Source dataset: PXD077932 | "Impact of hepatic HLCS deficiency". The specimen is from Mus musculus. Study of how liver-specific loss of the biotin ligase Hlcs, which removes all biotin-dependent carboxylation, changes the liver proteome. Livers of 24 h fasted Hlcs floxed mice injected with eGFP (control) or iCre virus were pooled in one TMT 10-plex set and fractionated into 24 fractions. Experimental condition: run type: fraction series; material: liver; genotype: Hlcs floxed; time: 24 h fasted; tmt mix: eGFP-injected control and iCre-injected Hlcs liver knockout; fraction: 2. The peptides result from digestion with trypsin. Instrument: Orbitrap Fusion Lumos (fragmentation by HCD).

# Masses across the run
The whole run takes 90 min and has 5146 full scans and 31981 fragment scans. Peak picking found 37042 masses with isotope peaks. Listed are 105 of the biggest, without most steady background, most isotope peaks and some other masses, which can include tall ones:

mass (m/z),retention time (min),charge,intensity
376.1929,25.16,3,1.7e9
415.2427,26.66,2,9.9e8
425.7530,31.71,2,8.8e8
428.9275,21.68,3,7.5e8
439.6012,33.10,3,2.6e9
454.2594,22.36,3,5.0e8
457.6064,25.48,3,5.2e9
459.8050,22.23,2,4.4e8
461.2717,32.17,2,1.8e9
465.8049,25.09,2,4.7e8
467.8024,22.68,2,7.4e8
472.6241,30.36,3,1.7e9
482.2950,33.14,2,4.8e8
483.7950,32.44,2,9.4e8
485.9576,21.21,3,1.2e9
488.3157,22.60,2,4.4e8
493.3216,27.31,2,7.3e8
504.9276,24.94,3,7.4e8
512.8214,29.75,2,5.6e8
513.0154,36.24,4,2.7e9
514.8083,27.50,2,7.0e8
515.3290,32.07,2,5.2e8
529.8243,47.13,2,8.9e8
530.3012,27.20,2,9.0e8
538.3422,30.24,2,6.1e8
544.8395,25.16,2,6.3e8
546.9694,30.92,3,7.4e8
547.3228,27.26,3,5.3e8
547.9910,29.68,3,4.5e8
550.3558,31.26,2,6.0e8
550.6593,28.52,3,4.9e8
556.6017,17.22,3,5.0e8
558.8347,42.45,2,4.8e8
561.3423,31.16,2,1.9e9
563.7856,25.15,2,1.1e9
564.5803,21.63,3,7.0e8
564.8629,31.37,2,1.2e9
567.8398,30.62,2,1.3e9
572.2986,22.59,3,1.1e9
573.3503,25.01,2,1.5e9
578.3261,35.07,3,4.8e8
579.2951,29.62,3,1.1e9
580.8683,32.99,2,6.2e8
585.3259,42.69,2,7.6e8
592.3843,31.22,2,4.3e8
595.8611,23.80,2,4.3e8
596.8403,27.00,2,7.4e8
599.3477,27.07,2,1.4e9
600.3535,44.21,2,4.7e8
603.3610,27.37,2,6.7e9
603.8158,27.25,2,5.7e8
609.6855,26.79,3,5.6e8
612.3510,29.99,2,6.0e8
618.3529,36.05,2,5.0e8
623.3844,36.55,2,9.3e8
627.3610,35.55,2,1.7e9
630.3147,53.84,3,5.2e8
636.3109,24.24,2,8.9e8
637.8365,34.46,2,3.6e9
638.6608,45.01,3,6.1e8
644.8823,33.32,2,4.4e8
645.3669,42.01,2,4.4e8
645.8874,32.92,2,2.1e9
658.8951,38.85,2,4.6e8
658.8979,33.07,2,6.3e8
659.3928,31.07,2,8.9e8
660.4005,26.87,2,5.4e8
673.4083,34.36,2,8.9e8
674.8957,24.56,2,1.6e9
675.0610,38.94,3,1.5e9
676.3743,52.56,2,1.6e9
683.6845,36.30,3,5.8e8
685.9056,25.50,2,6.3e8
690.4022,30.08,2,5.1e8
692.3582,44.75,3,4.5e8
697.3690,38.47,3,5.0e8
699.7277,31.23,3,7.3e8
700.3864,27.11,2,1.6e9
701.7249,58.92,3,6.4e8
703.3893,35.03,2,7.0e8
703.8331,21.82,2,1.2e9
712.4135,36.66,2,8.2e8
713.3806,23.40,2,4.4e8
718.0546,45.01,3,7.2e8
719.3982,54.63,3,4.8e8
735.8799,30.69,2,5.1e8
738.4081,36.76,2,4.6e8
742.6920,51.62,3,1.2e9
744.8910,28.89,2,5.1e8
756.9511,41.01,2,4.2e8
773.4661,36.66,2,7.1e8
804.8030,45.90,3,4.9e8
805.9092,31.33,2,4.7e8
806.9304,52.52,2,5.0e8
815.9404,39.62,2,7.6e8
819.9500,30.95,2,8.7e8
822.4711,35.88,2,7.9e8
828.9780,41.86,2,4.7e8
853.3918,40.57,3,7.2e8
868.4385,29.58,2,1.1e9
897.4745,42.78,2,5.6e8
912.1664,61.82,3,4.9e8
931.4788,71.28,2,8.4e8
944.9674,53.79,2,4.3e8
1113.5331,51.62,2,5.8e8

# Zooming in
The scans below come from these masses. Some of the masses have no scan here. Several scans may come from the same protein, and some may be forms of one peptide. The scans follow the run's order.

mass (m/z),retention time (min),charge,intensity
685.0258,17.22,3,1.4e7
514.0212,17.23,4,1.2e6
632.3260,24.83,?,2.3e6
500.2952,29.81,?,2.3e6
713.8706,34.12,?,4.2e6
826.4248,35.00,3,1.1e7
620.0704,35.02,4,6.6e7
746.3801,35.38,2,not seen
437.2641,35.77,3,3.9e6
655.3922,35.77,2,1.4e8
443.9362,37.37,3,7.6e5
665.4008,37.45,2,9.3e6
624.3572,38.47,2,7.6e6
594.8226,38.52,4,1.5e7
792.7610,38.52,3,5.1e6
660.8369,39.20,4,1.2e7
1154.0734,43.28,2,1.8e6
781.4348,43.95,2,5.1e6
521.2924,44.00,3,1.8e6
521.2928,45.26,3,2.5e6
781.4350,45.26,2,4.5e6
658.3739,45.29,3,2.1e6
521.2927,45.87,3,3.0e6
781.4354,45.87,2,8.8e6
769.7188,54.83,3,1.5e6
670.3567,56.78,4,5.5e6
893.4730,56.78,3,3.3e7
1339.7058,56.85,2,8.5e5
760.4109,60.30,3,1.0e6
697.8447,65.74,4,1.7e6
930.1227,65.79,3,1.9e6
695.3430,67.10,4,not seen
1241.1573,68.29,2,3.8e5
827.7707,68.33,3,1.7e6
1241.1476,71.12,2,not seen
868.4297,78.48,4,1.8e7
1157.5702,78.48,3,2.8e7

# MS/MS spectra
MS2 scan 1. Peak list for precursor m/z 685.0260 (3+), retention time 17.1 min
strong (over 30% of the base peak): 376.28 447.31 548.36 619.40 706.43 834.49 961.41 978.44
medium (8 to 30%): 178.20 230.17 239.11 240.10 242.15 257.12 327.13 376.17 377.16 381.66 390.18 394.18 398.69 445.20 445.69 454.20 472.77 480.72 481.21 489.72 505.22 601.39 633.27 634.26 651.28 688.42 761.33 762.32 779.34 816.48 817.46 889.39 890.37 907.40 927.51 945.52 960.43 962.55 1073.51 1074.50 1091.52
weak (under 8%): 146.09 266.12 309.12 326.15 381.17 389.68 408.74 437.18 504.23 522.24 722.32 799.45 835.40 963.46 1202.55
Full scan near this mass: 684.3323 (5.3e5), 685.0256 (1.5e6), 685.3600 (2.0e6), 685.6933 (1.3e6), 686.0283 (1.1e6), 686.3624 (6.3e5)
First choice: QQHQEQQALQQSATAK(tmt)
Certainty: very high
Close rivals: nothing close
Fragment assignments: 230.17 cleaved tag, 239.11 b(2)-H2O, 240.10 b(2)-NH3, 242.15 int LQ, 257.12 b(2), 266.12 int QH, 326.15 b(5)²⁺, 376.17 b(3)-H2O, 376.28 y(1), 377.16 b(3)-NH3, 381.17 b(6)-H2O²⁺, 381.66 b(6)-NH3²⁺, 390.18 b(6)²⁺, 394.18 b(3), 408.74 y(6)-H2O²⁺, 445.20 b(7)-H2O²⁺, 445.69 b(7)-NH3²⁺, 447.31 y(2), 454.20 b(7)²⁺, 472.77 y(7)-H2O²⁺, 480.72 b(8)-H2O²⁺, 481.21 b(8)-NH3²⁺, 489.72 b(8)²⁺, 504.23 b(4)-H2O, 505.22 b(4)-NH3, 522.24 b(4), 548.36 y(3), 601.39 y(4)-H2O, 619.40 y(4), 633.27 b(5)-H2O, 634.26 b(5)-NH3, 651.28 b(5), 688.42 y(5)-H2O, 706.43 y(5), 761.33 b(6)-H2O, 762.32 b(6)-NH3, 779.34 b(6), 816.48 y(6)-H2O, 817.46 y(6)-NH3, 834.49 y(6), 889.39 b(7)-H2O, 890.37 b(7)-NH3, 907.40 b(7), 945.52 y(7)-NH3, 960.43 b(8)-H2O, 961.41 b(8)-NH3, 962.55 y(7), 978.44 b(8), 1073.51 b(9)-H2O, 1074.50 b(9)-NH3, 1091.52 b(9), 1202.55 b(10)-NH3

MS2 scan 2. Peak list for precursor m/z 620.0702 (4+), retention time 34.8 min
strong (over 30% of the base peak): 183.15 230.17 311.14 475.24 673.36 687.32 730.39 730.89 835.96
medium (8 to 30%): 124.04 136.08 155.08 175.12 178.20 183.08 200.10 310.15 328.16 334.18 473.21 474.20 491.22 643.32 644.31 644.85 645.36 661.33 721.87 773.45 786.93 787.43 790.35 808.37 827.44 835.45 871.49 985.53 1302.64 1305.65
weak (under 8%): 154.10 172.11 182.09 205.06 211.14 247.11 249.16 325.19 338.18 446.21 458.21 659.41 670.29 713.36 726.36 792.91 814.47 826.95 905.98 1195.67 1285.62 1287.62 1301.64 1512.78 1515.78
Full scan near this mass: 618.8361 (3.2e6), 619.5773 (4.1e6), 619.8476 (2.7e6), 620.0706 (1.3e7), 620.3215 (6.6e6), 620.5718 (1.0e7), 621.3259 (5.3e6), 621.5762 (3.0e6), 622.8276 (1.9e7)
First choice: QAQYLGM(ox)PINGPFK(tmt)PDHYR
Certainty: very high
Close rivals: nothing close
Fragment assignments: 136.08 immonium Y, 155.08 int GP, 172.11 a(2), 175.12 y(1), 182.09 b(2)-H2O, 183.08 b(2)-NH3, 183.15 int PI-CO, 200.10 b(2), 205.06 int GM(ox), 211.14 int PI, 230.17 cleaved tag, 310.15 b(3)-H2O, 311.14 b(3)-NH3, 325.19 int PIN, 328.16 b(3), 334.18 int YLG, 338.18 y(2), 458.21 y(3)-NH3, 473.21 b(4)-H2O, 474.20 b(4)-NH3, 475.24 y(3), 491.22 b(4), 643.32 b(6)-H2O, 644.31 b(6)-NH3, 644.85 y(8)²⁺, 645.36 y(8)²⁺ 13C, 659.41 int GPFK(tmt), 661.33 b(6), 670.29 y(5)-NH3, 673.36 y(9)²⁺, 687.32 y(5), 721.87 y(10)-NH3²⁺, 730.39 y(10)²⁺, 730.89 y(10)²⁺ 13C, 786.93 y(11)²⁺, 787.43 y(11)²⁺ 13C, 790.35 b(7)-H2O, 808.37 b(7), 814.47 int PFK(tmt)PD, 826.95 y(12)-NH3²⁺, 827.44 y(12)-NH3²⁺ 13C, 835.45 y(12)²⁺, 835.96 y(12)²⁺ 13C

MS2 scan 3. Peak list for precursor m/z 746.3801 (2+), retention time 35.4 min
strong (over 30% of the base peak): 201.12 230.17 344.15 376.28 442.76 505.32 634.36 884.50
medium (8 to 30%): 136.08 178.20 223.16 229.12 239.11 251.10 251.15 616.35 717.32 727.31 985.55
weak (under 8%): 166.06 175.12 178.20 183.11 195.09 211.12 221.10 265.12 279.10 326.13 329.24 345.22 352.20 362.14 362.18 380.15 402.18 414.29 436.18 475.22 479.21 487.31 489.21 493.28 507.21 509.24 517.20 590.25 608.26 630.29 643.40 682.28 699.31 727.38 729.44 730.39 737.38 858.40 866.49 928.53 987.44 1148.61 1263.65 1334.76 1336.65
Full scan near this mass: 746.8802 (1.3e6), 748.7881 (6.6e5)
First choice: DLDYTHLEEK(tmt)
Certainty: very high
Close rivals: nothing close
Fragment assignments: 136.08 immonium Y, 201.12 a(2), 211.12 int TH-CO, 221.10 int TH-H2O, 223.16 int HL-CO, 229.12 b(2), 230.17 cleaved tag, 239.11 int TH, 251.10 int DY-CO, 251.15 int HL, 265.12 int YT, 279.10 int DY, 326.13 b(3)-H2O, 344.15 b(3), 352.20 int THL, 362.14 int DYT-H2O, 376.28 y(1), 380.15 int DYT, 402.18 int YTH, 442.76 y(5)²⁺, 479.21 a(4), 487.31 y(2)-H2O, 493.28 y(6)²⁺, 505.32 y(2), 507.21 b(4), 509.24 int HLEE, 517.20 int DYTH, 590.25 b(5)-H2O, 608.26 b(5), 616.35 y(3)-H2O, 634.36 y(3), 727.31 b(6)-H2O, 729.44 y(4)-H2O, 737.38 prec-H2O²⁺, 858.40 b(7), 866.49 y(5)-H2O, 884.50 y(5), 985.55 y(6), 987.44 b(8), 1148.61 y(7), 1263.65 y(8)

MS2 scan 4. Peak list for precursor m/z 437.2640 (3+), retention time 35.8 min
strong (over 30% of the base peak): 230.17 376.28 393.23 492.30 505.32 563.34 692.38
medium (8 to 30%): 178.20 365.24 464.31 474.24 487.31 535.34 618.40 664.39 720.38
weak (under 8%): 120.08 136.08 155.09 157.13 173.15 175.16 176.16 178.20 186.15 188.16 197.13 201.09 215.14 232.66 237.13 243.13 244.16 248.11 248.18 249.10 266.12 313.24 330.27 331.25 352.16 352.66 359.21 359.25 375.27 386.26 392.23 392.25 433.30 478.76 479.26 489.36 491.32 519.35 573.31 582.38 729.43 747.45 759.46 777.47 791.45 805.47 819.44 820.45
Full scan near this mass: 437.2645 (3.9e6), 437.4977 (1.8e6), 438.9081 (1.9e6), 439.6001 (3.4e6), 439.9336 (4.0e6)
First choice: (tmt)-YVAEIEK(tmt)
Certainty: very high
Close rivals: nothing close
Fragment assignments: 136.08 immonium Y, 201.09 int AE, 215.14 int EI-CO, 230.17 cleaved tag, 243.13 int EI, 244.16 y(2)-H2O²⁺, 359.25 y(1)-NH3, 365.24 a(1), 376.28 y(1), 393.23 b(1), 464.31 a(2), 487.31 y(2)-H2O, 492.30 b(2), 505.32 y(2), 535.34 a(3), 563.34 b(3), 618.40 y(3), 664.39 a(4), 692.38 b(4), 729.43 y(4)-H2O, 747.45 y(4), 777.47 a(5), 805.47 b(5)

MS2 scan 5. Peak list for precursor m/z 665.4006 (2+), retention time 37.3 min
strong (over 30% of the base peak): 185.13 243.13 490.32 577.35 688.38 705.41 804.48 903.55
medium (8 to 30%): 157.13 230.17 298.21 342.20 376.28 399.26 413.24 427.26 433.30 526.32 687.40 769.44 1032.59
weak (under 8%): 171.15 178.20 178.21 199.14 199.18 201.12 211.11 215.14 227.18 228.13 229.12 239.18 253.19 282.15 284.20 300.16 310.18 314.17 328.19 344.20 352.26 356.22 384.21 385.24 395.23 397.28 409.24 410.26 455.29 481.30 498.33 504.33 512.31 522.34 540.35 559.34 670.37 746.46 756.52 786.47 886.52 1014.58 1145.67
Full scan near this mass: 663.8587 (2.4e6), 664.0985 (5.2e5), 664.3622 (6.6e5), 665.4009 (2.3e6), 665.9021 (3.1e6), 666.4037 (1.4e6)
First choice: ALLEVVQSGGK(tmt)
Certainty: very high
Close rivals: nothing close
Fragment assignments: 157.13 a(2), 171.15 int VV-CO, 185.13 b(2), 199.14 int VV, 199.18 int LL-CO, 201.12 int EV-CO, 211.11 int EV-H2O, 215.14 int LE-CO, 227.18 int LL, 228.13 int VQ, 229.12 int EV, 230.17 cleaved tag, 243.13 int LE, 298.21 b(3), 310.18 int EVV-H2O, 328.19 int EVV, 342.20 int LEV, 344.20 y(5)-H2O²⁺, 356.22 int LLE, 376.28 y(1), 399.26 a(4), 409.24 b(4)-H2O, 427.26 b(4), 433.30 y(2), 455.29 int LLEV, 490.32 y(3), 498.33 a(5), 526.32 b(5), 559.34 y(4)-H2O, 577.35 y(4), 687.40 y(5)-H2O, 688.38 y(5)-NH3, 705.41 y(5), 786.47 y(6)-H2O, 804.48 y(6), 886.52 y(7)-NH3, 903.55 y(7), 1014.58 y(8)-H2O, 1032.59 y(8), 1145.67 y(9)

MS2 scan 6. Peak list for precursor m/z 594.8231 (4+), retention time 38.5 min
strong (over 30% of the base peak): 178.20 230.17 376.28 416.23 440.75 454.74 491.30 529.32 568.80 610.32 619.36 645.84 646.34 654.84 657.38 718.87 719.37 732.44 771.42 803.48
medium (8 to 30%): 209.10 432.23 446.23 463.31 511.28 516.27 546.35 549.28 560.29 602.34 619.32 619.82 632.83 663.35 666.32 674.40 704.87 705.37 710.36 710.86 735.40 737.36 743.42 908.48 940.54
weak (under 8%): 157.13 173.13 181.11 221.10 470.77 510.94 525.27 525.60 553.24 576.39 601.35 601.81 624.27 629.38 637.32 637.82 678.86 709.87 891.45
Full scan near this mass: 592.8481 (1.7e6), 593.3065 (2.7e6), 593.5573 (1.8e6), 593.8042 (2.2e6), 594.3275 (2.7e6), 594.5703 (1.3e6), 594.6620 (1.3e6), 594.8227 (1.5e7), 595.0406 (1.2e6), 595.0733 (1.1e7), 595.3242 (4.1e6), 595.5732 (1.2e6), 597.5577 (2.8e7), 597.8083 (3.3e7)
First choice: (tmt)-ADLQNHLDTAQHALQDK(tmt)
Certainty: very high
Close rivals: nothing close
Fragment assignments: 181.11 int HA-CO, 209.10 int HA, 230.17 cleaved tag, 376.28 y(1), 416.23 b(2), 446.23 b(6)-NH3²⁺, 454.74 b(6)²⁺, 470.77 y(6)²⁺, 491.30 y(2), 511.28 b(7)²⁺, 525.27 b(12)³⁺, 525.60 b(12)³⁺ 13C, 529.32 b(3), 560.29 b(8)-NH3²⁺, 568.80 b(8)²⁺, 601.35 y(3)-H2O, 602.34 y(3)-NH3, 610.32 b(9)-H2O²⁺, 619.32 b(9)²⁺, 619.36 y(3), 619.82 b(9)²⁺ 13C, 629.38 a(4), 645.84 b(10)-H2O²⁺, 646.34 b(10)-H2O²⁺ 13C, 654.84 b(10)²⁺, 657.38 b(4), 709.87 b(11)-H2O²⁺, 710.36 b(11)-NH3²⁺, 710.86 b(11)-NH3²⁺ 13C, 718.87 b(11)²⁺, 719.37 b(11)²⁺ 13C, 732.44 y(4), 743.42 a(5), 771.42 b(5), 803.48 y(5), 891.45 b(6)-NH3, 908.48 b(6), 940.54 y(6)

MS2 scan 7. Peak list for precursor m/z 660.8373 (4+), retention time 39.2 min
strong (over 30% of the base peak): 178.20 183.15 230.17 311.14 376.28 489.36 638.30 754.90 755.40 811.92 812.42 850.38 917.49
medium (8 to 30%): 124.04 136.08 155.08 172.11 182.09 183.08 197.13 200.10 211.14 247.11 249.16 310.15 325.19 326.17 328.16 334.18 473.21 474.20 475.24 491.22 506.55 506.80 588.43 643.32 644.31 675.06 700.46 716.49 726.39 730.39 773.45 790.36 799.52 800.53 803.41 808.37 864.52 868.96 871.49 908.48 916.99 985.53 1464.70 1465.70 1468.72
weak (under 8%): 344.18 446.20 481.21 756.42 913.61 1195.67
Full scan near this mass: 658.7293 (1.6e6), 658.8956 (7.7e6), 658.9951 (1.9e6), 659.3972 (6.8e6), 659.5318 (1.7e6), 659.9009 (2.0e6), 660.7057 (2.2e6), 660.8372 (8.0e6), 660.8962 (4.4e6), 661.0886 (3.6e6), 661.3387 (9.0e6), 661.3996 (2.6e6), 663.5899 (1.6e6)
Relative to scan 2, the neutral mass is about 163.07 Da heavier. Shared peaks include that scan's b(2), b(3), b(4) and b(7). Shifted by that mass, divided by the ion's charge: scan 2's y(3) to 638.30 (y(4) here), y(5) to 850.38 (y(6) here), y(8)²⁺ to 726.39 (y(9)²⁺ here), y(9)²⁺ to 754.90 (y(10)²⁺ here), y(10)²⁺ to 811.92 (y(11)²⁺ here).
First choice: QAQYLGM(ox)PINGPFK(tmt)PDHYRY
Certainty: high
Close rivals: nothing close
Fragment assignments: 136.08 immonium Y, 155.08 int GP, 172.11 a(2), 182.09 b(2)-H2O, 183.08 b(2)-NH3, 183.15 int PI-CO, 200.10 b(2), 211.14 int PI, 230.17 cleaved tag, 310.15 b(3)-H2O, 311.14 b(3)-NH3, 325.19 int PIN, 328.16 b(3), 334.18 int YLG, 473.21 b(4)-H2O, 474.20 b(4)-NH3, 481.21 int YLGM(ox), 491.22 b(4), 638.30 y(4), 643.32 b(6)-H2O, 644.31 b(6)-NH3, 726.39 y(9)²⁺, 754.90 y(10)²⁺, 755.40 y(10)²⁺ 13C, 790.36 b(7)-H2O, 803.41 y(11)-NH3²⁺, 808.37 b(7), 811.92 y(11)²⁺, 812.42 y(11)²⁺ 13C, 850.38 y(6), 908.48 y(13)-NH3²⁺, 916.99 y(13)²⁺, 917.49 y(13)²⁺ 13C

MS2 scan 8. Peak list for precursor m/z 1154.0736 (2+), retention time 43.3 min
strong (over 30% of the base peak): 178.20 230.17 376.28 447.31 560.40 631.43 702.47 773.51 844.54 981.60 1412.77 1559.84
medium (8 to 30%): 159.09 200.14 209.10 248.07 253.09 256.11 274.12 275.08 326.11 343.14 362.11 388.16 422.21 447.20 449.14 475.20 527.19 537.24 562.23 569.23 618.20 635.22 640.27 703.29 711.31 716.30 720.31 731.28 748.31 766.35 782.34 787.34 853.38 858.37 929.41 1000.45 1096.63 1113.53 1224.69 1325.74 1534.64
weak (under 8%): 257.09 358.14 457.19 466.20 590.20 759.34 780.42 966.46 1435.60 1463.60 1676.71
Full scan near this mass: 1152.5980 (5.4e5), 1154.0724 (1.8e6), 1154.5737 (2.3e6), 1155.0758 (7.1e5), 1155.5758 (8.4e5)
First choice: WSSC(cam)NIFSTQDHAAAAIAK(tmt)
Certainty: very high
Close rivals: nothing close
Fragment assignments: 159.09 immonium W, 209.10 int HA, 230.17 cleaved tag, 248.07 int SC(cam), 253.09 int DH, 256.11 b(2)-H2O, 274.12 b(2), 275.08 int C(cam)N, 343.14 b(3)-H2O, 362.11 int SC(cam)N, 376.28 y(1), 388.16 int C(cam)NI, 447.31 y(2), 449.14 int SSC(cam)N, 475.20 int SC(cam)NI, 560.40 y(3), 618.20 b(5)-NH3, 631.43 y(4), 635.22 b(5), 702.47 y(5), 720.31 a(6), 731.28 b(6)-NH3, 748.31 b(6), 773.51 y(6), 780.42 y(13)²⁺, 844.54 y(7), 981.60 y(8), 1096.63 y(9), 1224.69 y(10), 1325.74 y(11), 1412.77 y(12), 1435.60 a(12), 1463.60 b(12), 1534.64 b(13), 1559.84 y(13), 1676.71 b(15)

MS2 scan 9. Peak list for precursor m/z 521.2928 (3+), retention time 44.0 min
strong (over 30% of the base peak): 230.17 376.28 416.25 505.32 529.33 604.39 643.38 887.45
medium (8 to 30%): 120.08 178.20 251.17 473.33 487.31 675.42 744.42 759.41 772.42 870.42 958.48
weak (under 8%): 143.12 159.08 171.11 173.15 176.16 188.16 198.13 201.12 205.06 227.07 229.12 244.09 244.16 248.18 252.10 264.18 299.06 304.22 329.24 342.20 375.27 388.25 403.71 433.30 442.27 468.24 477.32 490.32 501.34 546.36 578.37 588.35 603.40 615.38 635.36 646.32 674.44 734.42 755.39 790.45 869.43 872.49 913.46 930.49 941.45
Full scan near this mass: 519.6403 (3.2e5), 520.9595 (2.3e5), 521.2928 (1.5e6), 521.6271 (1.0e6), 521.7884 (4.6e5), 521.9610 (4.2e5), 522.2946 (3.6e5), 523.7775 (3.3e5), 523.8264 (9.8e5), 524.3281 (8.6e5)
First choice: (tmt)-WLNEN(deam)AVEK(tmt)
Certainty: very high
Close rivals: nothing close
Fragment assignments: 143.12 int AV-CO, 171.11 int AV, 201.12 int VE-CO, 229.12 int VE, 230.17 cleaved tag, 244.09 int NE, 244.16 y(2)-H2O²⁺, 376.28 y(1), 388.25 a(1), 416.25 b(1), 487.31 y(2)-H2O, 501.34 a(2), 505.32 y(2), 529.33 b(2), 604.39 y(3), 615.38 a(3), 643.38 b(3), 675.42 y(4), 744.42 a(4), 755.39 b(4)-NH3, 772.42 b(4), 790.45 y(5), 869.43 b(5)-H2O, 870.42 b(5)-NH3, 887.45 b(5), 930.49 a(6), 941.45 b(6)-NH3, 958.48 b(6)

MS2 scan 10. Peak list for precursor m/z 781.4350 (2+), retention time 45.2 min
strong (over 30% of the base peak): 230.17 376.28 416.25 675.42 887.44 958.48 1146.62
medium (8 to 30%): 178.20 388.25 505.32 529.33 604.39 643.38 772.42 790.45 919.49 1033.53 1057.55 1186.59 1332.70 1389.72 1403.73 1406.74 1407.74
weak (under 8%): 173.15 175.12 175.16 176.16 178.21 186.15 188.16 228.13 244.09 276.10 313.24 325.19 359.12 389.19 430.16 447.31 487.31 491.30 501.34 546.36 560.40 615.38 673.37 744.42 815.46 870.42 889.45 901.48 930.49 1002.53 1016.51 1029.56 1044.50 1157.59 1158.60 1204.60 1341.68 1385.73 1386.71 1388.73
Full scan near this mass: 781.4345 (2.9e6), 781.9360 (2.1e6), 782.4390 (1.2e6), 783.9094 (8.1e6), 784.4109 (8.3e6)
The same neutral mass as scan 9, at another charge. The peaks in common include scan 9's b(4), b(5), b(6), y(1), y(2), y(3), y(4) and y(5).
First choice: (tmt)-WLNEN(deam)AVEK(tmt)
Certainty: very high
Close rivals: nothing close
Fragment assignments: 228.13 int LN, 230.17 cleaved tag, 244.09 int NE, 359.12 int NEN(deam), 376.28 y(1), 388.25 a(1), 416.25 b(1), 430.16 int NEN(deam)A, 487.31 y(2)-H2O, 501.34 a(2), 505.32 y(2), 529.33 b(2), 604.39 y(3), 615.38 a(3), 643.38 b(3), 675.42 y(4), 744.42 a(4), 772.42 b(4), 790.45 y(5), 870.42 b(5)-NH3, 887.44 b(5), 901.48 y(6)-H2O, 919.49 y(6), 930.49 a(6), 958.48 b(6), 1016.51 y(7)-NH3, 1029.56 a(7), 1033.53 y(7), 1057.55 b(7), 1146.62 y(8), 1158.60 a(8), 1186.59 b(8)

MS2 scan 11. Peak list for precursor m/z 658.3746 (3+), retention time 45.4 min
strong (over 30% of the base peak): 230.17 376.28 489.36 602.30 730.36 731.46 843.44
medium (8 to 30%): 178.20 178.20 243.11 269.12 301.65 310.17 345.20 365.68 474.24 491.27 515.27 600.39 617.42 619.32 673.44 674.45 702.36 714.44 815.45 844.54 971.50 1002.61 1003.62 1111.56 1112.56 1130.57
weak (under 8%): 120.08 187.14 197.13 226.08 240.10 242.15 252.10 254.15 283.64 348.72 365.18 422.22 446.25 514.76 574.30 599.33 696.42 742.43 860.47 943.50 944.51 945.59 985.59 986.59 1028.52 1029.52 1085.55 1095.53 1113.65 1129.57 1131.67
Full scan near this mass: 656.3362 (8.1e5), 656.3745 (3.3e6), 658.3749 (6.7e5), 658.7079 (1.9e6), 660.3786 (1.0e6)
First choice: (tmt)-DEQQLQGTINQLK(tmt)
Certainty: very high
Close rivals: nothing close
Fragment assignments: 230.17 cleaved tag, 242.15 int QL, 243.11 int NQ, 345.20 b(1), 376.28 y(1), 446.25 a(2), 474.24 b(2), 489.36 y(2), 574.30 a(3), 600.39 y(3)-NH3, 602.30 b(3), 617.42 y(3), 702.36 a(4), 714.44 y(4)-NH3, 730.36 b(4), 731.46 y(4), 815.45 a(5), 843.44 b(5), 844.54 y(5), 943.50 a(6), 944.51 a(6) 13C, 945.59 y(6), 971.50 b(6), 985.59 y(7)-NH3, 986.59 y(7)-NH3 13C, 1002.61 y(7), 1003.62 y(7) 13C, 1028.52 b(7), 1029.52 b(7) 13C, 1111.56 b(8)-H2O, 1112.56 b(8)-H2O 13C, 1113.65 y(8)-NH3, 1129.57 b(8)

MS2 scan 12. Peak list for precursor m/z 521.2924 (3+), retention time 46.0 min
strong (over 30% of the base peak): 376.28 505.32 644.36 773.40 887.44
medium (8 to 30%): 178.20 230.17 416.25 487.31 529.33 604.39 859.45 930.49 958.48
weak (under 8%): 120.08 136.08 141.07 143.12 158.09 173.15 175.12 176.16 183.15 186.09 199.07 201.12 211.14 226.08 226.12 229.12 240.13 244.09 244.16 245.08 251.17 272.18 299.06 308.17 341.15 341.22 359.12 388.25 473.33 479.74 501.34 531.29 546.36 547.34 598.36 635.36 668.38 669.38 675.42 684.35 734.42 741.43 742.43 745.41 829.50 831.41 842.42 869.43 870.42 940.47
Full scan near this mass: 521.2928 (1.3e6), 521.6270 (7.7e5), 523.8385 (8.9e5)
The same neutral mass as scan 10, at another charge. A modification may sit on another residue here, which would move the fragments between the two sites. Recurring here: scan 10's b(1), b(2), b(5), b(6), y(1), y(2), y(3) and y(4).
First choice: (tmt)-WLN(deam)ENAVEK(tmt)
Certainty: very high
Close rivals: nothing close
Fragment assignments: 158.09 int NA-CO, 186.09 int NA, 201.12 int LN(deam)-CO, 226.08 int EN-H2O, 229.12 int LN(deam), 230.17 cleaved tag, 244.09 int EN, 244.16 y(2)-H2O²⁺, 245.08 int N(deam)E, 359.12 int N(deam)EN, 376.28 y(1), 388.25 a(1), 416.25 b(1), 487.31 y(2)-H2O, 501.34 a(2), 505.32 y(2), 529.33 b(2), 604.39 y(3), 644.36 b(3), 675.42 y(4), 745.41 a(4), 773.40 b(4), 859.45 a(5), 869.43 b(5)-H2O, 870.42 b(5)-NH3, 887.44 b(5), 930.49 a(6), 940.47 b(6)-H2O, 958.48 b(6)

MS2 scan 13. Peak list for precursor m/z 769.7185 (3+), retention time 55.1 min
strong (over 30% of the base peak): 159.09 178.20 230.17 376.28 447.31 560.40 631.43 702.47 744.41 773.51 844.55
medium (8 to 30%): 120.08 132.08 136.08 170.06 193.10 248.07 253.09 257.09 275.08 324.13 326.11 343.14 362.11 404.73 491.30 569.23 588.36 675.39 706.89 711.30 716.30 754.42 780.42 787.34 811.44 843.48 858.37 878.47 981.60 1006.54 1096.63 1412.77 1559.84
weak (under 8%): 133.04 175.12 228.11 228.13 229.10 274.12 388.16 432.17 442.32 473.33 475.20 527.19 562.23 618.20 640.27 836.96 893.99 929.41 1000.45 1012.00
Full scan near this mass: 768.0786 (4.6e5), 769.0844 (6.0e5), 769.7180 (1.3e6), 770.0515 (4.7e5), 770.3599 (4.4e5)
Same neutral mass as scan 8, in a different charge state, but 12 min later. The peaks in common include scan 8's y(5), y(6), y(7), y(8), y(9), y(12), y(13) and y(13)²⁺.
First choice: WSSC(cam)NIFSTQDHAAAAIAK(tmt)
Certainty: very high
Close rivals: nothing close
Fragment assignments: 120.08 immonium F, 133.04 immonium C(cam), 159.09 immonium W, 228.13 int NI, 230.17 cleaved tag, 248.07 int SC(cam), 253.09 int DH, 274.12 b(2), 275.08 int C(cam)N, 324.13 int DHA, 343.14 b(3)-H2O, 362.11 int SC(cam)N, 376.28 y(1), 388.16 int C(cam)NI, 432.17 int STQD, 447.31 y(2), 475.20 int SC(cam)NI, 491.30 y(8)²⁺, 560.40 y(3), 618.20 b(5)-NH3, 631.43 y(4), 702.47 y(5), 706.89 y(12)²⁺, 773.51 y(6), 780.42 y(13)²⁺, 836.96 y(14)²⁺, 844.55 y(7), 893.99 y(15)²⁺, 981.60 y(8), 1096.63 y(9), 1412.77 y(12), 1559.84 y(13)

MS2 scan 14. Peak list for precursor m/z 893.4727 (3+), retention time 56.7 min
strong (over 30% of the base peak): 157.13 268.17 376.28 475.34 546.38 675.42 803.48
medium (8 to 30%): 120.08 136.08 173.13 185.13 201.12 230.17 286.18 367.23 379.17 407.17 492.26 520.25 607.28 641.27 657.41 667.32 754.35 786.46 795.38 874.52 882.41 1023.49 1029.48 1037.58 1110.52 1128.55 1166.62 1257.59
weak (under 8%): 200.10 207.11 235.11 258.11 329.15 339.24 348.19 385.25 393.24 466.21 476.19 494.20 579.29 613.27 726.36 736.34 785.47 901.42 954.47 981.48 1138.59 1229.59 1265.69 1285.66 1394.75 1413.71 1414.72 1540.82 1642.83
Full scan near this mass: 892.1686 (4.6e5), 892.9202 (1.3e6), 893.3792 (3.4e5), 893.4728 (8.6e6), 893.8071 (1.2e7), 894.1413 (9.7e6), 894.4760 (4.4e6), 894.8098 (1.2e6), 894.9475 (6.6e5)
First choice: AITVFSPDGHLFQVEYAQEAVK(tmt)
Certainty: very high
Close rivals: nothing close
Fragment assignments: 120.08 immonium F, 136.08 immonium Y, 157.13 a(2), 173.13 int TV-CO, 185.13 b(2), 200.10 int AQ, 201.12 int TV, 207.11 int FS-CO, 230.17 cleaved tag, 235.11 int FS, 258.11 int QE, 268.17 b(3)-H2O, 286.18 b(3), 329.15 int AQE, 348.19 int TVF, 367.23 b(4)-H2O, 376.28 y(1), 385.25 b(4), 393.24 y(5)-H2O²⁺, 407.17 int PDGH, 475.34 y(2), 520.25 int PDGHL, 546.38 y(3), 657.41 y(4)-H2O, 667.32 int PDGHLF, 675.42 y(4), 785.47 y(5)-H2O, 786.46 y(5)-NH3, 803.48 y(5), 874.52 y(6), 1037.58 y(7), 1138.59 b(11), 1166.62 y(8), 1265.69 y(9), 1285.66 b(12), 1413.71 b(13), 1414.72 b(13) 13C, 1540.82 y(11)

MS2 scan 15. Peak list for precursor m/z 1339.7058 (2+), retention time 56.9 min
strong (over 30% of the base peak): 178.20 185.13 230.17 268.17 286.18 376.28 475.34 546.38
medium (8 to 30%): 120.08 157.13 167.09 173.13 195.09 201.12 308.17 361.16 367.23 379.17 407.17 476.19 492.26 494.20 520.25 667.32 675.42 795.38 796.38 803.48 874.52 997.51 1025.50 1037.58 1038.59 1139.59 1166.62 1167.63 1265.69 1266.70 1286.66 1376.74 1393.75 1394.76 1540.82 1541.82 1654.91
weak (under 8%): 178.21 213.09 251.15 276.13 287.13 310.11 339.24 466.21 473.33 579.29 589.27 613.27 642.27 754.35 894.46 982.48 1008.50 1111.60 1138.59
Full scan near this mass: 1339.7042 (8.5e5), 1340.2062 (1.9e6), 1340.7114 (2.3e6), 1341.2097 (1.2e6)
The same neutral mass as scan 14, at another charge and at about the same time. Recurring here: that scan's y(3), y(4), y(5), y(6), y(7), y(8), y(9) and y(11).
First choice: AITVFSPDGHLFQVEYAQEAVK(tmt)
Certainty: very high
Close rivals: nothing close
Fragment assignments: 120.08 immonium F, 157.13 a(2), 167.09 int GH-CO, 173.13 int TV-CO, 185.13 b(2), 195.09 int GH, 201.12 int TV, 213.09 int PD, 230.17 cleaved tag, 251.15 int HL, 268.17 b(3)-H2O, 276.13 int FQ, 286.18 b(3), 308.17 int GHL, 310.11 int DGH, 367.23 b(4)-H2O, 376.28 y(1), 407.17 int PDGH, 475.34 y(2), 520.25 int PDGHL, 546.38 y(3), 667.32 int PDGHLF, 675.42 y(4), 803.48 y(5), 874.52 y(6), 997.51 a(10), 1025.50 b(10), 1037.58 y(7), 1138.59 b(11), 1166.62 y(8), 1167.63 y(8) 13C, 1265.69 y(9), 1266.70 y(9) 13C, 1376.74 y(10)-NH3, 1393.75 y(10), 1540.82 y(11), 1541.82 y(11) 13C

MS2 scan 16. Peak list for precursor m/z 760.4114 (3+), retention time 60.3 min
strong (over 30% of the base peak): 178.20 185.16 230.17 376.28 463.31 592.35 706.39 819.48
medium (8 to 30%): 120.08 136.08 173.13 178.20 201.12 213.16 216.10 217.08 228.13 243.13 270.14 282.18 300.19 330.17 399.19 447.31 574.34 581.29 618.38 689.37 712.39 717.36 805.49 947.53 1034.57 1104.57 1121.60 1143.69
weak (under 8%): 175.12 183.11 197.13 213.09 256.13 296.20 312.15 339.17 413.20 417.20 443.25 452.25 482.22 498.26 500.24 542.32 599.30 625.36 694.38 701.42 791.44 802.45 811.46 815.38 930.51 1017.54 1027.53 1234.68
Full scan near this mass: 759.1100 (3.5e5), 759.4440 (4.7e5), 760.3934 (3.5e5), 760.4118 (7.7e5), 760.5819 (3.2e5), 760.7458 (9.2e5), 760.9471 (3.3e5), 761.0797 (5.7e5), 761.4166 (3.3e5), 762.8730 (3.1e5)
First choice: VLSLETSVSELSSQLNESK(tmt)
Certainty: very high
Close rivals: nothing close
Fragment assignments: 173.13 int LS-CO, 183.11 int LS-H2O, 185.16 a(2), 201.12 int LS, 213.16 b(2), 216.10 int SQ, 217.08 int SE, 228.13 int LN, 230.17 cleaved tag, 243.13 int LE, 282.18 b(3)-H2O, 300.19 b(3), 312.15 int SLE-H2O, 330.17 int SLE, 376.28 y(1), 417.20 int ETSV, 443.25 int LSLE, 463.31 y(2), 542.32 b(5), 574.34 y(3)-H2O, 592.35 y(3), 625.36 b(6)-H2O, 689.37 y(4)-NH3, 706.39 y(4), 712.39 b(7)-H2O, 717.36 y(11)-NH3²⁺, 802.45 y(5)-NH3, 811.46 b(8)-H2O, 819.48 y(5), 930.51 y(6)-NH3, 947.53 y(6), 1017.54 y(7)-NH3, 1027.53 b(10)-H2O, 1034.57 y(7), 1104.57 y(8)-NH3, 1121.60 y(8), 1234.68 y(9)

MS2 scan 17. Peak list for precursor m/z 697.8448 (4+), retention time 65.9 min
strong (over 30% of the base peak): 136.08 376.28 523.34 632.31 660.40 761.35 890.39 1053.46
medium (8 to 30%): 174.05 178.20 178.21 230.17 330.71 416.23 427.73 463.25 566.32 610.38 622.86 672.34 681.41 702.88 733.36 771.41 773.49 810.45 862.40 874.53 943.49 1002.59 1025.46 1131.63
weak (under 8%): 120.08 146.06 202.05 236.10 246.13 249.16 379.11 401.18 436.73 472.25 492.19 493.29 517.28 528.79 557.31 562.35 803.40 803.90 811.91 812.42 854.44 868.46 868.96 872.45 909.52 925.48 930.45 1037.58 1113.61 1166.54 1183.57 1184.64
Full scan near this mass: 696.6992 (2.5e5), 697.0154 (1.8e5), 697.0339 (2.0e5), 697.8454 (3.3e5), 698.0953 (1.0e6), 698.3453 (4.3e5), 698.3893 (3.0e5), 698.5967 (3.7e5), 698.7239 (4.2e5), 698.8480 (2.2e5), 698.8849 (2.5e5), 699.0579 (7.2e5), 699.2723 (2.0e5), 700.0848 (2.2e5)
First choice: (tmt)-GETDEEYLW(diox)C(cam)IEQTLHFK(tmt)
Certainty: high
Close rivals: nothing close
Fragment assignments: 120.08 immonium F, 136.08 immonium Y, 230.17 cleaved tag, 330.71 y(3)²⁺, 376.28 y(1), 379.11 int W(diox)C(cam), 416.23 b(2), 492.19 int LW(diox)C(cam), 493.29 y(6)-NH3²⁺, 517.28 b(3), 523.34 y(2), 566.32 y(7)²⁺, 622.86 y(8)²⁺, 632.31 b(4), 660.40 y(3), 702.88 y(9)²⁺, 733.36 a(5), 761.35 b(5), 773.49 y(4), 803.40 y(10)-NH3²⁺, 803.90 y(10)-NH3²⁺ 13C, 811.91 y(10)²⁺, 812.42 y(10)²⁺ 13C, 862.40 a(6), 868.46 y(11)²⁺, 868.96 y(11)²⁺ 13C, 874.53 y(5), 890.39 b(6), 1002.59 y(6), 1025.46 a(7), 1053.46 b(7), 1131.63 y(7), 1166.54 b(8)

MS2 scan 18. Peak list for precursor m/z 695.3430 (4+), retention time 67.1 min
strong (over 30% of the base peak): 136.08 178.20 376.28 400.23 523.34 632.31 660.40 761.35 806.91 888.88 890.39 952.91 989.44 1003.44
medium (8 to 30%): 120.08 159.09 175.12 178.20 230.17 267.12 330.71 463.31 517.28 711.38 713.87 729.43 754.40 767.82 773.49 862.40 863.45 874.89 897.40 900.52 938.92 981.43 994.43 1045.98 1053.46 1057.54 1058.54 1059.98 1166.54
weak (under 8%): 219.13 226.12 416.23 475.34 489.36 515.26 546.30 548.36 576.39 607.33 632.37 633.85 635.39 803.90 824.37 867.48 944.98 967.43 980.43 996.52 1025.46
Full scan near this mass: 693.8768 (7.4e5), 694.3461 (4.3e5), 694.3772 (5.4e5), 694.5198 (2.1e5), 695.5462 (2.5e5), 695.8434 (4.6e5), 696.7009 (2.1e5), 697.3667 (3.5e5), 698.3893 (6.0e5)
Relative to scan 17, this peptide measures about 10.01 Da lighter. Shared peaks include that scan's b(6), b(7), b(8), y(1), y(2), y(3), y(3)²⁺ and y(4). Shifted by that mass, divided by the ion's charge: scan 17's y(10)²⁺ to 806.91, y(11)²⁺ to 863.45.
First choice: (tmt)-GETDEEYLWC(cam)IEQTLHFK(tmt) + a sodium ion in place of a proton (+21.982 Da) (site open)
Certainty: high
Close rivals: nothing close
Fragment assignments: 120.08 immonium F, 136.08 immonium Y, 159.09 immonium W, 230.17 cleaved tag, 330.71 y(3)²⁺, 376.28 y(1), 416.23 b(2), 517.28 b(3), 523.34 y(2), 632.31 b(4), 633.85 y(8)²⁺, 660.40 y(3), 713.87 y(9)²⁺, 761.35 b(5), 773.49 y(4), 806.91 y(10)²⁺, 862.40 a(6), 863.45 y(11)²⁺, 890.39 b(6), 944.98 y(12)²⁺, 1025.46 a(7), 1053.46 b(7), 1166.54 b(8)

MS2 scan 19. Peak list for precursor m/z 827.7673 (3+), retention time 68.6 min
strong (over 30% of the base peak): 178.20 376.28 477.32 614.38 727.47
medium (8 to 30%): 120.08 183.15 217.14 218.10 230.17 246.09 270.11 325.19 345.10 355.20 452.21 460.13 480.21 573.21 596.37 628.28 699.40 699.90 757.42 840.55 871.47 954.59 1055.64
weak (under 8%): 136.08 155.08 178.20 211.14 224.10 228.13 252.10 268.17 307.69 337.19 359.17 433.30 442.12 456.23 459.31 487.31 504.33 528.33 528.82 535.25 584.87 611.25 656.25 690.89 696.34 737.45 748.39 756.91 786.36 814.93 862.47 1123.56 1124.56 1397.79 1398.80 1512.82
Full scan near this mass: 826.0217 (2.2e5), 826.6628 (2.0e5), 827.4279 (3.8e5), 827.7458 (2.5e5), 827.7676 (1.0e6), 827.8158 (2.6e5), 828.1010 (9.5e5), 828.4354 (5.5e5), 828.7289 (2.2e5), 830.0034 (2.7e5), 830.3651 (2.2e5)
First choice: DGPLNMILDDGGDLTNLIHTK(tmt)
Certainty: very high
Close rivals: nothing close
Fragment assignments: 155.08 int GP, 183.15 int PL-CO, 211.14 int PL, 218.10 int NM-CO, 228.13 int LN, 230.17 cleaved tag, 246.09 int NM, 252.10 b(3)-H2O, 268.17 int GPL, 270.11 b(3), 307.69 y(3)²⁺, 325.19 int PLN, 345.10 int DDGG, 359.17 int LNM, 376.28 y(1), 456.23 int PLNM, 459.31 y(2)-H2O, 477.32 y(2), 480.21 b(5)-NH3, 528.33 y(7)²⁺, 528.82 y(7)²⁺ 13C, 584.87 y(8)²⁺, 596.37 y(3)-H2O, 611.25 b(6)-NH3, 614.38 y(3), 628.28 b(6), 690.89 y(11)-NH3²⁺, 699.40 y(11)²⁺, 727.47 y(4), 756.91 y(12)²⁺, 757.42 y(12)²⁺ 13C, 840.55 y(5), 954.59 y(6), 1055.64 y(7), 1397.79 y(11), 1398.80 y(11) 13C, 1512.82 y(12)

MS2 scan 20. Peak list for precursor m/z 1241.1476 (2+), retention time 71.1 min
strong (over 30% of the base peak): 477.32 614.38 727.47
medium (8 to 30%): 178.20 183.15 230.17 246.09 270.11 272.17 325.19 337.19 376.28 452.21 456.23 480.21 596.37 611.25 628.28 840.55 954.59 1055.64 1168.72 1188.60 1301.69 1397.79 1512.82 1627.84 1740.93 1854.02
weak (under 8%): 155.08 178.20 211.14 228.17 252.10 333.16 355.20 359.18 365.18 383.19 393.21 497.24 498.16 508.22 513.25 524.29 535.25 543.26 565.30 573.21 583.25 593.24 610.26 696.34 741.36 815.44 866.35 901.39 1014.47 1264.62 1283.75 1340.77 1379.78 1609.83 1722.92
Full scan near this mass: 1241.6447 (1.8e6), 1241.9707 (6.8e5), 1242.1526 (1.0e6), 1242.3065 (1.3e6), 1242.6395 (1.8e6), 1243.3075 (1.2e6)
The same neutral mass as scan 19, in a different charge state, but 3 min later. The peaks in common include scan 19's y(2), y(3), y(4), y(5), y(6), y(7), y(11) and y(12).
First choice: DGPLNMILDDGGDLTNLIHTK(tmt)
Certainty: very high
Close rivals: nothing close
Fragment assignments: 155.08 int GP, 183.15 int PL-CO, 211.14 int PL, 230.17 cleaved tag, 246.09 int NM, 252.10 b(3)-H2O, 270.11 b(3), 325.19 int PLN, 355.20 a(4), 359.18 int LNM, 365.18 b(4)-H2O, 376.28 y(1), 383.19 b(4), 456.23 int PLNM, 477.32 y(2), 480.21 b(5)-NH3, 497.24 b(5), 596.37 y(3)-H2O, 610.26 b(6)-H2O, 611.25 b(6)-NH3, 614.38 y(3), 628.28 b(6), 727.47 y(4), 741.36 b(7), 840.55 y(5), 954.59 y(6), 1055.64 y(7), 1168.72 y(8), 1283.75 y(9), 1340.77 y(10), 1379.78 y(11)-H2O, 1397.79 y(11), 1512.82 y(12), 1609.83 y(13)-H2O, 1627.84 y(13), 1722.92 y(14)-H2O, 1740.93 y(14), 1854.02 y(15)

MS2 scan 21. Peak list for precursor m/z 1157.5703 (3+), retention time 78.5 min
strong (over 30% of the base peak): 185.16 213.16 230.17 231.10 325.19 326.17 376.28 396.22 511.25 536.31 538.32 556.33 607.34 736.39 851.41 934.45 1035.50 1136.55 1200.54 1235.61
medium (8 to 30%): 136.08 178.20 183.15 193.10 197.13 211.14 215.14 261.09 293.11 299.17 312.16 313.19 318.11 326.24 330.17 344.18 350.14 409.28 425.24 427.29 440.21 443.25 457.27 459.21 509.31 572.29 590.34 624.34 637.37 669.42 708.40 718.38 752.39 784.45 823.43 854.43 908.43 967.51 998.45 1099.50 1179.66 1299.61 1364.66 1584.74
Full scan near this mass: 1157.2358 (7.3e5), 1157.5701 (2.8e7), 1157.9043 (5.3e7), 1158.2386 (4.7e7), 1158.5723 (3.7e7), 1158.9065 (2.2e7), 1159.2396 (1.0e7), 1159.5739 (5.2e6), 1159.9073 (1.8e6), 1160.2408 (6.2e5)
First choice: VIITEIDPINALQAAMEGYEVTTM(ox)DEAC(cam)K(tmt)
Certainty: very high
Close rivals: nothing close
Fragment assignments: 136.08 immonium Y, 183.15 int PI-CO, 185.16 a(2), 197.13 int IT-H2O, 211.14 int PI, 213.16 b(2), 215.14 int IT, 230.17 cleaved tag, 231.10 int TE, 261.09 int ME, 293.11 int YE, 299.17 int INA, 312.16 int EVT-H2O, 313.19 int ALQ, 318.11 int MEG, 325.19 int PIN, 326.17 int IDP, 326.24 b(3), 330.17 int EVT, 344.18 int ITE, 350.14 int EGY, 376.28 y(1), 396.22 int PINA, 409.28 b(4)-H2O, 427.29 b(4), 440.21 int DPIN, 457.27 int IITE, 459.21 int TEID, 509.31 int PINAL, 536.31 y(2), 538.32 b(5)-H2O, 556.33 b(5), 607.34 y(3), 637.37 int PINALQ, 669.42 b(6), 718.38 y(4)-H2O, 736.39 y(4), 784.45 b(7), 851.41 y(5), 934.45 y(6)-CH4SO, 998.45 y(6), 1035.50 y(7)-CH4SO, 1099.50 y(7), 1136.55 y(8)-CH4SO, 1179.66 b(11), 1200.54 y(8), 1235.61 y(9)-CH4SO, 1299.61 y(9), 1364.66 y(10)-CH4SO, 1584.74 y(12)-CH4SO

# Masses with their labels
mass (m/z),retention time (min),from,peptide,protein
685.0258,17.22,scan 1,QQHQEQQALQQSATAK(tmt),Eea1
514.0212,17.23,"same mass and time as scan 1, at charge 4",QQHQEQQALQQSATAK(tmt),Eea1
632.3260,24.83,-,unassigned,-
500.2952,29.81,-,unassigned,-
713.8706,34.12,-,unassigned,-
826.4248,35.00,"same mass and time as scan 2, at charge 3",QAQYLGM(ox)PINGPFK(tmt)PDHYR,Ahcy
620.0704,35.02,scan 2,QAQYLGM(ox)PINGPFK(tmt)PDHYR,Ahcy
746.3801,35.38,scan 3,DLDYTHLEEK(tmt),Eea1
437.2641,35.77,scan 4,(tmt)-YVAEIEK(tmt),Psma7
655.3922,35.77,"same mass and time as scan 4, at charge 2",(tmt)-YVAEIEK(tmt),Psma7
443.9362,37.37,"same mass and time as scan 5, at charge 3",ALLEVVQSGGK(tmt),Psma7 (or a close relative)
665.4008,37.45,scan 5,ALLEVVQSGGK(tmt),Psma7 (or a close relative)
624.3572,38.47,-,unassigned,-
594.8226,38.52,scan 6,(tmt)-ADLQNHLDTAQHALQDK(tmt),Eea1
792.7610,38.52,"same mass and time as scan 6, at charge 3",(tmt)-ADLQNHLDTAQHALQDK(tmt),Eea1
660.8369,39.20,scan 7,QAQYLGM(ox)PINGPFK(tmt)PDHYRY,Ahcy
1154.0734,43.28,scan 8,WSSC(cam)NIFSTQDHAAAAIAK(tmt),Ahcy
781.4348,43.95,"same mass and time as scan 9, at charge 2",(tmt)-WLNEN(deam)AVEK(tmt),Ahcy
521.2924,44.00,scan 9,(tmt)-WLNEN(deam)AVEK(tmt),Ahcy
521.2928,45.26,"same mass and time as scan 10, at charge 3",(tmt)-WLNEN(deam)AVEK(tmt),Ahcy
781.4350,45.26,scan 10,(tmt)-WLNEN(deam)AVEK(tmt),Ahcy
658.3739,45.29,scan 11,(tmt)-DEQQLQGTINQLK(tmt),Eea1
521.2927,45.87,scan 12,(tmt)-WLN(deam)ENAVEK(tmt),Ahcy
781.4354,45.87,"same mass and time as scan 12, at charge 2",(tmt)-WLN(deam)ENAVEK(tmt),Ahcy
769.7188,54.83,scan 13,WSSC(cam)NIFSTQDHAAAAIAK(tmt),Ahcy
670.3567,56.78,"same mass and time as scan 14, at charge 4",AITVFSPDGHLFQVEYAQEAVK(tmt),Psma7 (or a close relative)
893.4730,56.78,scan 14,AITVFSPDGHLFQVEYAQEAVK(tmt),Psma7 (or a close relative)
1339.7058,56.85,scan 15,AITVFSPDGHLFQVEYAQEAVK(tmt),Psma7 (or a close relative)
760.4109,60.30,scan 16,VLSLETSVSELSSQLNESK(tmt),Eea1
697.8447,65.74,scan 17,(tmt)-GETDEEYLW(diox)C(cam)IEQTLHFK(tmt),Ahcy
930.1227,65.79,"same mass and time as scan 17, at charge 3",(tmt)-GETDEEYLW(diox)C(cam)IEQTLHFK(tmt),Ahcy
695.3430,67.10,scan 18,(tmt)-GETDEEYLWC(cam)IEQTLHFK(tmt) + a sodium ion in place of a proton (+21.982 Da) (site open),Ahcy
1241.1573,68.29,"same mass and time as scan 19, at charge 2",DGPLNMILDDGGDLTNLIHTK(tmt),Ahcy
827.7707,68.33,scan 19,DGPLNMILDDGGDLTNLIHTK(tmt),Ahcy
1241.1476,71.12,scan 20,DGPLNMILDDGGDLTNLIHTK(tmt),Ahcy
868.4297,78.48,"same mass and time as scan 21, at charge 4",VIITEIDPINALQAAMEGYEVTTM(ox)DEAC(cam)K(tmt),Ahcy
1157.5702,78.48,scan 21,VIITEIDPINALQAAMEGYEVTTM(ox)DEAC(cam)K(tmt),Ahcy

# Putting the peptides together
- Scans 1, 3, 6, 11 and 16: 5 peptides of Early endosome antigen 1 (Eea1, Q8BL66). These scans cover residues 315-324, 488-503, 616-634, 663-679 and 953-965 of its 1411 residues.
- Scans 2, 7, 8, 9, 10, 12, 13, 17, 18, 19, 20 and 21: 7 peptides of Adenosylhomocysteinase (Ahcy, P50247). These scans cover residues 76-94, 104-142, 239-267, 310-318 and 413-432 of its 432 residues.
- Scans 4, 5, 14 and 15: 3 peptides of Proteasome subunit alpha type-7 (Psma7, Q9Z2U0). These scans cover residues 6-27, 194-204 and 228-234 of its 248 residues. 2 of the peptides could also come from a close relative.